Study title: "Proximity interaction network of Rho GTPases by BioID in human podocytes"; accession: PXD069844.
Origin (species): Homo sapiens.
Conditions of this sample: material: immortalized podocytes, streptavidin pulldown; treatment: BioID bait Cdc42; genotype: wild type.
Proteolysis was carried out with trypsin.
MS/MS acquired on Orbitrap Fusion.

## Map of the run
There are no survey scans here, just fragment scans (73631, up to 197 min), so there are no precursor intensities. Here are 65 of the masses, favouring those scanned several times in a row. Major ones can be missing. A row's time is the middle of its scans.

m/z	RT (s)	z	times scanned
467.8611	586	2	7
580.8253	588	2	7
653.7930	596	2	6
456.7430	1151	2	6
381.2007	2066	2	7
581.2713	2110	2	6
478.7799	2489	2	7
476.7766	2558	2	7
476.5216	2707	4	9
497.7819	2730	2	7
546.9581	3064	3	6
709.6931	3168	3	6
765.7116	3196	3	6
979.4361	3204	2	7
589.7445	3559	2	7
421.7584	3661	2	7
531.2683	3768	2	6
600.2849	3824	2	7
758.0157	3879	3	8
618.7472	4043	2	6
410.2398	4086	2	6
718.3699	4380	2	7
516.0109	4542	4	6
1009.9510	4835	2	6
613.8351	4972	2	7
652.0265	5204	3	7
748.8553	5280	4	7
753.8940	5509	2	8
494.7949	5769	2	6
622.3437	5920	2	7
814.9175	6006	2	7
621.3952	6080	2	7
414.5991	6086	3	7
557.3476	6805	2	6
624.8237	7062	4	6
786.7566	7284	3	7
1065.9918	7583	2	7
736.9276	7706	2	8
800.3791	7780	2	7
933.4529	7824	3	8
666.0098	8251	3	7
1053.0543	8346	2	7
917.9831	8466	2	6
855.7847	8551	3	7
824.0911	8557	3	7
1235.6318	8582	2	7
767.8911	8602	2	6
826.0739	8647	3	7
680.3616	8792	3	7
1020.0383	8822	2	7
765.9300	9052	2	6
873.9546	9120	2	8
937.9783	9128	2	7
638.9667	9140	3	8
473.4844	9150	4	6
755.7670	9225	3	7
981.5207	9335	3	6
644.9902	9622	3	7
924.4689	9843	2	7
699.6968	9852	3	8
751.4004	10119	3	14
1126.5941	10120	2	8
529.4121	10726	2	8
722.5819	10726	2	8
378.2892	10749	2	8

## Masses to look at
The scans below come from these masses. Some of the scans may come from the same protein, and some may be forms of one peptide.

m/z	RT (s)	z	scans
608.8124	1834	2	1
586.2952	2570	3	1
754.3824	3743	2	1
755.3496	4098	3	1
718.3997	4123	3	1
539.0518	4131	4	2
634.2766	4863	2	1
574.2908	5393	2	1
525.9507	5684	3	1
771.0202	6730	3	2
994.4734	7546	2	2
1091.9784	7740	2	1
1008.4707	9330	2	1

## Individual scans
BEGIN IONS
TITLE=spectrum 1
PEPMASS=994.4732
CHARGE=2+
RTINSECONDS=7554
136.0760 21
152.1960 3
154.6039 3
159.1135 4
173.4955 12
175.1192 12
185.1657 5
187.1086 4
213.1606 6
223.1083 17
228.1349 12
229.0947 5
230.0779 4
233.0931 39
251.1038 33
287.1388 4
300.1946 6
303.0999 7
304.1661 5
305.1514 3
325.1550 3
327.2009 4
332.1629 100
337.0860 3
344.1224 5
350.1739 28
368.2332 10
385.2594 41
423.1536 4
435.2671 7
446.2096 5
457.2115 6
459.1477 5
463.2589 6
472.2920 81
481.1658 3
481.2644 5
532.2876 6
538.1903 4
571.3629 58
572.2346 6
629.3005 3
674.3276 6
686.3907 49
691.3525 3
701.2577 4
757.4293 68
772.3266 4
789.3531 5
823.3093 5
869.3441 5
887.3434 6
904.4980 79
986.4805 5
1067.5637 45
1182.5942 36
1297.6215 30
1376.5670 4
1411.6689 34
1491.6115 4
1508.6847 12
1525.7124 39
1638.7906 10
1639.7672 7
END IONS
Sequence: YSVLNNDDYFADVSPLR
P(correct): 99%
Protein: Lysine-rich nucleolar protein 1 (KNOP1, Q1ED39)
Interpreted peaks: [(136.0760, "imm(Y)"), (159.1135, "int SV-CO"), (175.1192, "y1"), (185.1657, "int VL-CO"), (187.1086, "int SV"), (213.1606, "int VL"), (223.1083, "a2"), (228.1349, "int LN"), (229.0947, "int NN"), (230.0779, "int ND"), (233.0931, "b2-H2O"), (251.1038, "b2"), (300.1946, "int SVL"), (332.1629, "b3-H2O"), (344.1224, "int NND"), (350.1739, "b3"), (368.2332, "y3-NH3"), (385.2594, "y3"), (435.2671, "a4"), (457.2115, "int LNND"), (463.2589, "b4"), (472.2920, "y4"), (571.3629, "y5"), (674.3276, "b6-NH3"), (686.3907, "y6"), (691.3525, "b6"), (757.4293, "y7"), (789.3531, "b7-NH3"), (904.4980, "y8"), (1067.5637, "y9"), (1182.5942, "y10"), (1297.6215, "y11"), (1411.6689, "y12"), (1508.6847, "y13-NH3"), (1525.7124, "y13"), (1638.7906, "y14")]

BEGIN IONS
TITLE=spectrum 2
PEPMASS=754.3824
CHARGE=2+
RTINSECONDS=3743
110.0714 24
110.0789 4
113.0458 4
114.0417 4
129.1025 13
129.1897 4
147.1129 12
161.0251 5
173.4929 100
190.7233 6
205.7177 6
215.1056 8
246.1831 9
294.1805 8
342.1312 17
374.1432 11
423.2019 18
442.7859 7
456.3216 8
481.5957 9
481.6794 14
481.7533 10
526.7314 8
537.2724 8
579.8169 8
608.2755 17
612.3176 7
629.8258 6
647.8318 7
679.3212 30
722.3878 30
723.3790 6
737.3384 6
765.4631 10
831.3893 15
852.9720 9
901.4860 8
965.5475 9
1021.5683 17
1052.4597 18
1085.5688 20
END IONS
Sequence: (+27.99)-SVAHGQAPEM(+15.99)PLVK
P(correct): 55%
Alternative assignments: S(+27.99)VAHGQAPEM(+15.99)PLVK [25%]
Protein: Lysine-rich nucleolar protein 1 (KNOP1, Q1ED39)
Interpreted peaks (top candidate): [(110.0714, "imm(H)"), (129.1025, "y1-H2O"), (147.1129, "y1"), (215.1056, "b2"), (246.1831, "y2"), (374.1432, "int PEM(+15.99)"), (423.2019, "b4"), (456.3216, "y4"), (526.7314, "b10^2+"), (608.2755, "b6"), (679.3212, "b7"), (722.3878, "parent-CH4SO^2+"), (1052.4597, "b10"), (1085.5688, "y10")]

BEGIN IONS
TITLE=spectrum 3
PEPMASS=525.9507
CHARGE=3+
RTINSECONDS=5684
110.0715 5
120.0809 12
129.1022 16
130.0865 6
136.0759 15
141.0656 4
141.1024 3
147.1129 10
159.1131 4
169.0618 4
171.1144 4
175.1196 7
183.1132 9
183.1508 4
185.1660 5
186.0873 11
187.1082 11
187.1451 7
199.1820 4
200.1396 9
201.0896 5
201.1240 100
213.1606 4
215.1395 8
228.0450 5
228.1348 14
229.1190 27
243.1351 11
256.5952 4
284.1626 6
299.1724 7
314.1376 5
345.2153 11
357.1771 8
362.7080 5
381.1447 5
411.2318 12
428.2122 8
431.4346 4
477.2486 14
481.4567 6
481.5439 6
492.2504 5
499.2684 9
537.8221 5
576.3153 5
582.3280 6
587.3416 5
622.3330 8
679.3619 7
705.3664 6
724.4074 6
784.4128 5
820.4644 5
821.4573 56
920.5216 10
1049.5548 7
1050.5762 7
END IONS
Sequence: DLANLEVPHELPTK
P(correct): 99%
Protein: Transcriptional repressor p66-beta (GATAD2B, Q8WXI9)
Interpreted peaks: [(110.0715, "imm(H)"), (129.1022, "y1-H2O"), (130.0865, "y1-NH3"), (147.1129, "y1"), (186.0873, "int AN"), (200.1396, "int NL-CO"), (201.1240, "a2"), (215.1395, "int LE-CO"), (228.1348, "int NL"), (229.1190, "b2"), (243.1351, "int LE"), (299.1724, "int LAN"), (345.2153, "y3"), (357.1771, "int NLE"), (362.7080, "y6^2+"), (411.2318, "y7^2+"), (477.2486, "int PHEL"), (587.3416, "y5"), (724.4074, "y6"), (821.4573, "y7"), (920.5216, "y8"), (1049.5548, "y9")]

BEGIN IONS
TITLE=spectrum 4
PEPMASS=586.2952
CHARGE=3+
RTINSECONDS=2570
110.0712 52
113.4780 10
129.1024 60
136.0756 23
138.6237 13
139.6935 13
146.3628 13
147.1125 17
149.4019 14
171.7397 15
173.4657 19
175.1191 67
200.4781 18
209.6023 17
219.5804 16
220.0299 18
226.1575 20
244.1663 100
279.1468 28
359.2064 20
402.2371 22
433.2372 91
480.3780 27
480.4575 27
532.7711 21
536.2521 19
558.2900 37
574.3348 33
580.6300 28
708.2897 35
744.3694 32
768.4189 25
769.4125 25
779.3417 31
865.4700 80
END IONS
Sequence: (+27.99)-IHQEGDALPGHSKPSR
P(correct): 90%
Protein: Lysine-rich nucleolar protein 1 (KNOP1, Q1ED39)
Interpreted peaks: [(110.0712, "imm(H)"), (175.1191, "y1"), (226.1575, "int KP"), (279.1468, "b2"), (359.2064, "y3"), (433.2372, "y8^2+"), (536.2521, "b4"), (574.3348, "y5"), (580.6300, "parent-NH3^3+"), (708.2897, "b6"), (768.4189, "y7"), (779.3417, "b7"), (865.4700, "y8")]

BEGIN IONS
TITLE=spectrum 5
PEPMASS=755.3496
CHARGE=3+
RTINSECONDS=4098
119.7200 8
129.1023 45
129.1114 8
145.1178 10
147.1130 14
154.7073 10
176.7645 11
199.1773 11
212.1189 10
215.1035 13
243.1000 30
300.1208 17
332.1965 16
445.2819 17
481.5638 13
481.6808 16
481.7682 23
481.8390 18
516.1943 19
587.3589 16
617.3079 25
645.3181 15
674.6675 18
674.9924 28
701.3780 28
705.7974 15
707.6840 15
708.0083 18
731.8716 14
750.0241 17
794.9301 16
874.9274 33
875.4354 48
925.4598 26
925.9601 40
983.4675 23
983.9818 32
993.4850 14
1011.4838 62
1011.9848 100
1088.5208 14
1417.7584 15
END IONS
Sequence: (+27.99)-DVGDTC(+58.01)SVGKKDEEQAALGQK
P(correct): 80%
Protein: Lysine-rich nucleolar protein 1 (KNOP1, Q1ED39), if the peptide is right
Interpreted peaks: [(129.1023, "y1-H2O"), (147.1130, "y1"), (215.1035, "a2"), (243.1000, "b2"), (300.1208, "b3"), (332.1965, "y3"), (445.2819, "y4"), (516.1943, "b5"), (587.3589, "y6"), (701.3780, "y13^2+"), (707.6840, "y20^3+"), (874.9274, "y16^2+"), (875.4354, "y16^2+ isotope"), (925.4598, "y17^2+"), (925.9601, "y17^2+ isotope"), (1011.4838, "y19^2+"), (1011.9848, "y19^2+ isotope"), (1088.5208, "y10")]

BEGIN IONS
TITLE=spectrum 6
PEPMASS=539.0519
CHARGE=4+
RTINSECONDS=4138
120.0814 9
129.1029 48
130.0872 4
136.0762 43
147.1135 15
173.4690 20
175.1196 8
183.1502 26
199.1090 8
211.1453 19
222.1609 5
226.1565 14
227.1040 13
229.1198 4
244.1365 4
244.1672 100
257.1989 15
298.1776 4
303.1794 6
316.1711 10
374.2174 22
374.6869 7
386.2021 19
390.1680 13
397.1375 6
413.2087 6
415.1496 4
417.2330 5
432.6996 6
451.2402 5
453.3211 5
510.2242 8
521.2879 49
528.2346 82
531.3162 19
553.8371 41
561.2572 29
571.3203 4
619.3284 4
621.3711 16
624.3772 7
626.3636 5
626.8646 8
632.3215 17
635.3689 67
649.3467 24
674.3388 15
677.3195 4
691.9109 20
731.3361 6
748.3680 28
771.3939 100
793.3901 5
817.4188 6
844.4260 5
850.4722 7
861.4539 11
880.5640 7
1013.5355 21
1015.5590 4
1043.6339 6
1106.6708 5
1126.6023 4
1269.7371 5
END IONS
Sequence: KKPVKVEAPEYIPISDDPK
P(correct): 99%
Protein: Lysine-rich nucleolar protein 1 (KNOP1, Q1ED39)
Interpreted peaks: [(129.1029, "b2^2+"), (130.0872, "y1-NH3"), (136.0762, "imm(Y)"), (147.1135, "y1"), (183.1502, "int IP-CO"), (199.1090, "int PE-CO"), (211.1453, "int IP"), (226.1565, "y2-H2O"), (227.1040, "int PE"), (229.1198, "int VE"), (244.1672, "y2"), (257.1989, "b2"), (298.1776, "int PIS"), (386.2021, "y7^2+"), (390.1680, "int PEY"), (413.2087, "int PISD"), (415.1496, "int SDDP"), (453.3211, "b4"), (528.2346, "int PISDD"), (553.8371, "b10^2+"), (561.2572, "y5"), (624.3772, "int PVKVEA"), (626.3636, "b11-H2O^2+"), (626.8646, "b11-H2O^2+ isotope"), (635.3689, "b11^2+"), (674.3388, "y6"), (691.9109, "b12^2+"), (771.3939, "y7"), (880.5640, "b8"), (1106.6708, "b10"), (1269.7371, "b11")]

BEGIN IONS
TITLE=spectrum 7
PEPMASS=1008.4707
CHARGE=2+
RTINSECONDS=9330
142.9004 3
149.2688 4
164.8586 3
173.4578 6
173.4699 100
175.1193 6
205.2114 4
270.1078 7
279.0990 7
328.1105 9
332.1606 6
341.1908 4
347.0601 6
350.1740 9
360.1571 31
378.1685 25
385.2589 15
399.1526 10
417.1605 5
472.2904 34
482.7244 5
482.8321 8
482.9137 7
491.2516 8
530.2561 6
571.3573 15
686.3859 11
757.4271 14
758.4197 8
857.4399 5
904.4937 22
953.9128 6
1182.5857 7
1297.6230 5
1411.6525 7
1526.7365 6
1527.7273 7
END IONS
Against scan 1, the neutral mass is about 27.99 Da heavier. Recurring here: that scan's y4, y5, y6, y7, y8, y10, y11 and y12. Shifted by that mass: scan 1's b2 to 279.0990, b3 to 378.1685, b4 to 491.2516.
Sequence: (+27.99)-YSVLNNDDYFADVSPLR
P(correct): 75%
Alternative assignments: YS(+27.99)VLNNDDYFADVSPLR [10%]
Protein: Lysine-rich nucleolar protein 1 (KNOP1, Q1ED39)
Interpreted peaks (top candidate): [(175.1193, "y1"), (279.0990, "b2"), (350.1740, "a3"), (360.1571, "b3-H2O"), (378.1685, "b3"), (385.2589, "y3"), (472.2904, "y4"), (491.2516, "b4"), (571.3573, "y5"), (686.3859, "y6"), (757.4271, "y7"), (904.4937, "y8"), (1182.5857, "y10"), (1297.6230, "y11"), (1411.6525, "y12")]

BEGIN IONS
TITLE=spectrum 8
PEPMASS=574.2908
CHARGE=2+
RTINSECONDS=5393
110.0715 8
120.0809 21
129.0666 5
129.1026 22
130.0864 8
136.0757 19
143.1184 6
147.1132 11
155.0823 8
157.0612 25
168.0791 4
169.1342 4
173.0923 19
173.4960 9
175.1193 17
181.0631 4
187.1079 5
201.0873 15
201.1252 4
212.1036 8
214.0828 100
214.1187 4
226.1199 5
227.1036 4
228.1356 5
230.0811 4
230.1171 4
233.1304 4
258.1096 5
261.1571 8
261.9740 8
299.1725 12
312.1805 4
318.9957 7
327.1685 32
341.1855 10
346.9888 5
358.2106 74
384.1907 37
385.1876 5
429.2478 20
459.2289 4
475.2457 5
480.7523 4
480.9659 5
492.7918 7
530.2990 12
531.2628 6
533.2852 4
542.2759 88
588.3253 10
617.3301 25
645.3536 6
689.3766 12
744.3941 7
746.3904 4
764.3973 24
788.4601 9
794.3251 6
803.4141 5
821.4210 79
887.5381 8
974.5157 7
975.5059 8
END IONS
Sequence: (+27.99)-GAGLGFSTAPNK
P(correct): 90%
Protein: Lysine-rich nucleolar protein 1 (KNOP1, Q1ED39)
Interpreted peaks: [(120.0809, "imm(F)"), (129.0666, "a2"), (129.1026, "y1-H2O"), (130.0864, "y1-NH3"), (147.1132, "y1"), (155.0823, "int TA-H2O"), (157.0612, "b2"), (173.0923, "int TA"), (212.1036, "int PN"), (214.0828, "b3"), (228.1356, "int GLG"), (261.1571, "y2"), (299.1725, "a4"), (327.1685, "b4"), (341.1855, "y3-NH3"), (358.2106, "y3"), (384.1907, "b5"), (429.2478, "y4"), (530.2990, "y5"), (531.2628, "b6"), (617.3301, "y6"), (746.3904, "y7-H2O"), (764.3973, "y7"), (803.4141, "y8-H2O"), (821.4210, "y8")]

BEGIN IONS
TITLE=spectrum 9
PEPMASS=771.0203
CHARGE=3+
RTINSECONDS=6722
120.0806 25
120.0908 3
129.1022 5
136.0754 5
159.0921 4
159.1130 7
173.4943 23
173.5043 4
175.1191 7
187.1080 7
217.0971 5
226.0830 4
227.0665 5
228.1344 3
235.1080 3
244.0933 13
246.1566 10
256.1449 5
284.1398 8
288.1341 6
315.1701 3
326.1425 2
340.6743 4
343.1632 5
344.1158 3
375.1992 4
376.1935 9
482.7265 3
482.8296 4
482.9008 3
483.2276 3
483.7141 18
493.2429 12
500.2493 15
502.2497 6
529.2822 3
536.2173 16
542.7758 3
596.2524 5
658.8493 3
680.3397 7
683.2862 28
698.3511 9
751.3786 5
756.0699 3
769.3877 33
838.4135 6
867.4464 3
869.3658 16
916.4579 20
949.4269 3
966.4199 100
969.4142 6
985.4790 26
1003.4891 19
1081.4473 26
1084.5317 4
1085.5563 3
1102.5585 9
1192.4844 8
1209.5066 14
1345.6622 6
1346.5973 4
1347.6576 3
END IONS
Sequence: KGAQDPTAFSVQDPWFC(+58.01)EAR
P(correct): 99%
Protein: Lysine-rich nucleolar protein 1 (KNOP1, Q1ED39)
Interpreted peaks: [(120.0806, "b3-H2O^2+"), (159.0921, "imm(W)"), (159.1130, "int SV-CO"), (175.1191, "y1"), (187.1080, "int SV"), (217.0971, "int FS-H2O"), (228.1344, "int VQ"), (235.1080, "int FS"), (244.0933, "int QD"), (246.1566, "y2"), (256.1449, "int PW-CO"), (284.1398, "int PW"), (315.1701, "int SVQ"), (340.6743, "b7-H2O^2+"), (343.1632, "int VQD"), (375.1992, "y3"), (376.1935, "b8-H2O^2+"), (483.2276, "b5-NH3"), (483.7141, "y7^2+"), (493.2429, "b10-H2O^2+"), (500.2493, "b5"), (502.2497, "b10^2+"), (536.2173, "y4"), (542.7758, "b11-H2O^2+"), (596.2524, "y9-H2O^2+"), (680.3397, "b7-H2O"), (683.2862, "y5"), (698.3511, "b7"), (751.3786, "b8-H2O"), (769.3877, "b8"), (869.3658, "y6"), (916.4579, "b9"), (966.4199, "y7"), (985.4790, "b10-H2O"), (1003.4891, "b10"), (1081.4473, "y8"), (1102.5585, "b11"), (1192.4844, "y9-NH3"), (1209.5066, "y9")]

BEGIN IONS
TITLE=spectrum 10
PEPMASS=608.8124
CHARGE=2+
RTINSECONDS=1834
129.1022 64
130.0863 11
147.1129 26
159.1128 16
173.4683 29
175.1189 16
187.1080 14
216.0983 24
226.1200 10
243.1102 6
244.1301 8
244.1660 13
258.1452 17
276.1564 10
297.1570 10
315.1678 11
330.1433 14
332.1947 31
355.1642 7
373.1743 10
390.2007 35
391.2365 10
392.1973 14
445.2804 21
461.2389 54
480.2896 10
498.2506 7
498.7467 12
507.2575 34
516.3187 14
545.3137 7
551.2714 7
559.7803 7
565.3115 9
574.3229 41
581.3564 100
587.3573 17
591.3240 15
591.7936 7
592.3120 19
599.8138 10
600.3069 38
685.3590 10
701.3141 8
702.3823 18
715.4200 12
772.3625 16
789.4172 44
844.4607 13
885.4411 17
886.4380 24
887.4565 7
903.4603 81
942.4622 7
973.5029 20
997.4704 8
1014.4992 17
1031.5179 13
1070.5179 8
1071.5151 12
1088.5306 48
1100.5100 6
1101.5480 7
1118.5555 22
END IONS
Sequence: KDEEQAALGQK
P(correct): 99%
Protein: Lysine-rich nucleolar protein 1 (KNOP1, Q1ED39)
Interpreted peaks: [(129.1022, "y1-H2O"), (130.0863, "y1-NH3"), (147.1129, "y1"), (226.1200, "b2-H2O"), (244.1301, "b2"), (258.1452, "y2-NH3"), (315.1678, "y3-NH3"), (332.1947, "y3"), (355.1642, "b3-H2O"), (373.1743, "b3"), (445.2804, "y4"), (516.3187, "y5"), (587.3573, "y6"), (599.8138, "parent-H2O^2+"), (600.3069, "parent-NH3^2+"), (701.3141, "b6"), (715.4200, "y7"), (772.3625, "b7"), (844.4607, "y8"), (885.4411, "b8"), (942.4622, "b9"), (973.5029, "y9"), (1070.5179, "b10"), (1071.5151, "y10-NH3"), (1088.5306, "y10")]
Probably co-isolated: VSQNSQLANEK, 2+, precursor 609.31. Ions: b2 187.1080, y2 276.1564, y3 390.2007, y4 461.2389, y5 574.3229, y6 702.3823, y7 789.4172, y8 903.4603, y9 1031.5179, y10 1118.5555

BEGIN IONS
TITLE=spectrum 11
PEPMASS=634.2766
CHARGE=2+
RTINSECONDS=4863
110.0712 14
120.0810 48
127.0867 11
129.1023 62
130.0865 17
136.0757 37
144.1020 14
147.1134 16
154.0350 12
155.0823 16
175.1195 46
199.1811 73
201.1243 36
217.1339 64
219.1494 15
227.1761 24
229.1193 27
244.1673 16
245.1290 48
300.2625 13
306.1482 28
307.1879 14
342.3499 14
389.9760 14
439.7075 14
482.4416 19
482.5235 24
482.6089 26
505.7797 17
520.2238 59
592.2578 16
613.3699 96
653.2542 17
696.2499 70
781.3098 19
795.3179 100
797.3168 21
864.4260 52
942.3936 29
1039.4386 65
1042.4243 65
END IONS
Sequence: VEPFVC(+58.01)AQC(+58.01)R
P(correct): 99%
Protein: Transcriptional repressor p66-beta (GATAD2B, Q8WXI9)
Interpreted peaks: [(120.0810, "imm(F)"), (175.1195, "y1"), (201.1243, "a2"), (229.1193, "b2"), (520.2238, "y8^2+"), (696.2499, "y5"), (795.3179, "y6"), (942.3936, "y7"), (1039.4386, "y8")]

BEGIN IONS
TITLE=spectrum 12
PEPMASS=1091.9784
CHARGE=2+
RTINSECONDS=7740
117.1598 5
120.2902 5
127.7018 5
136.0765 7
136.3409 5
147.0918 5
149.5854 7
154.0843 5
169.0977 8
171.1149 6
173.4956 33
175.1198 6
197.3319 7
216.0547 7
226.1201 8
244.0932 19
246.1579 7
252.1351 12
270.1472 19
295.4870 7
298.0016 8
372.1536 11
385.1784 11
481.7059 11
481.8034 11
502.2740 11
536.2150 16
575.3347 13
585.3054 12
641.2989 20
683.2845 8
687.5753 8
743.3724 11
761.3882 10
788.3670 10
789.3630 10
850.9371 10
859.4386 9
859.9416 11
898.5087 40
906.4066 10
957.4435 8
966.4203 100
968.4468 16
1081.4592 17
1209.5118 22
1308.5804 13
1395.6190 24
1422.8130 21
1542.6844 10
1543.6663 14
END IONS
Against scan 9, this peptide measures about 128.10 Da lighter. The peaks in common include scan 9's y1, y2, y4, y5, y7, y8 and y9. Shifted by that mass: scan 9's b5 to 372.1536 (b4 here), b8 to 641.2989 (b7 here), b9 to 788.3670 (b8 here).
Sequence: GAQDPTAFSVQDPWFC(+58.01)EAR
P(correct): 99%
Protein: Lysine-rich nucleolar protein 1 (KNOP1, Q1ED39)
Interpreted peaks: [(175.1198, "y1"), (244.0932, "int QD"), (246.1579, "y2"), (252.1351, "int PTA-H2O"), (270.1472, "int PTA"), (372.1536, "b4"), (385.1784, "int DPTA"), (536.2150, "y4"), (641.2989, "b7"), (683.2845, "y5"), (788.3670, "b8"), (906.4066, "y15^2+"), (957.4435, "b10-NH3"), (966.4203, "y7"), (1081.4592, "y8"), (1209.5118, "y9"), (1308.5804, "y10"), (1395.6190, "y11"), (1542.6844, "y12")]

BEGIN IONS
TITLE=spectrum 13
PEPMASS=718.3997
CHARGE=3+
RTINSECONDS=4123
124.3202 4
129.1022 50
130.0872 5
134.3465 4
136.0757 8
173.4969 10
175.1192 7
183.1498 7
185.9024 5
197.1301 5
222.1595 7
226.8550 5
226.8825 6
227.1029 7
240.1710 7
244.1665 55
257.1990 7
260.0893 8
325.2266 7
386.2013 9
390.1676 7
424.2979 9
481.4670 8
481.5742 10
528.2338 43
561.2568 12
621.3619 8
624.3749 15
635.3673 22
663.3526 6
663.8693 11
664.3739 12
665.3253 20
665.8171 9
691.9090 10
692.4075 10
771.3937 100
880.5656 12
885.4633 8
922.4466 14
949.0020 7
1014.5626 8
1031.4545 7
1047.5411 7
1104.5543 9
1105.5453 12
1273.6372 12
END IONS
Same neutral mass as scan 6, at another charge and at about the same time. The peaks in common include scan 6's b2^2+, b8, b11^2+, b12^2+, y2, y5, y7 and y7^2+.
Sequence: KKPVKVEAPEYIPISDDPK
P(correct): 90%
Protein: Lysine-rich nucleolar protein 1 (KNOP1, Q1ED39)
Interpreted peaks: [(129.1022, "b2^2+"), (130.0872, "y1-NH3"), (136.0757, "imm(Y)"), (197.1301, "int PV"), (227.1029, "int PE"), (240.1710, "b2-NH3"), (244.1665, "y2"), (257.1990, "b2"), (325.2266, "int KPV"), (386.2013, "y7^2+"), (390.1676, "int PEY"), (528.2338, "int PISDD"), (561.2568, "y5"), (624.3749, "int PVKVEA"), (635.3673, "b11^2+"), (691.9090, "b12^2+"), (692.4075, "b12^2+ isotope"), (771.3937, "y7"), (880.5656, "b8"), (949.0020, "y17^2+"), (1047.5411, "y9"), (1273.6372, "y11")]

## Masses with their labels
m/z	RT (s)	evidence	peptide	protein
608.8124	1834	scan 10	KDEEQAALGQK	KNOP1
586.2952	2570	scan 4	(+27.99)-IHQEGDALPGHSKPSR	KNOP1
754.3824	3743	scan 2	(+27.99)-SVAHGQAPEM(+15.99)PLVK (site uncertain)	KNOP1
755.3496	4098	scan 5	(+27.99)-DVGDTC(+58.01)SVGKKDEEQAALGQK (uncertain)	KNOP1, if the peptide is right
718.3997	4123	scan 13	KKPVKVEAPEYIPISDDPK	KNOP1
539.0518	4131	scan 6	KKPVKVEAPEYIPISDDPK	KNOP1
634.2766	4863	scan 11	VEPFVC(+58.01)AQC(+58.01)R	GATAD2B
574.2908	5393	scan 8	(+27.99)-GAGLGFSTAPNK	KNOP1
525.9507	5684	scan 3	DLANLEVPHELPTK	GATAD2B
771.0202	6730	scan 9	KGAQDPTAFSVQDPWFC(+58.01)EAR	KNOP1
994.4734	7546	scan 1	YSVLNNDDYFADVSPLR	KNOP1
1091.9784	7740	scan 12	GAQDPTAFSVQDPWFC(+58.01)EAR	KNOP1
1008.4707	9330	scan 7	(+27.99)-YSVLNNDDYFADVSPLR (site uncertain)	KNOP1

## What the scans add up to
- Scans 1, 2, 4, 6, 7, 8, 9, 10, 12 and 13: 8 peptides of Lysine-rich nucleolar protein 1 (KNOP1, Q1ED39). These scans cover residues 29-45, 52-65, 156-175, 189-199, 218-233, 245-263 and 431-442 of its 458 residues. Scan 5 may belong here too.
- Scans 3 and 11: 2 peptides of Transcriptional repressor p66-beta (GATAD2B, Q8WXI9). These scans cover residues 53-66 and 415-424 of its 593 residues.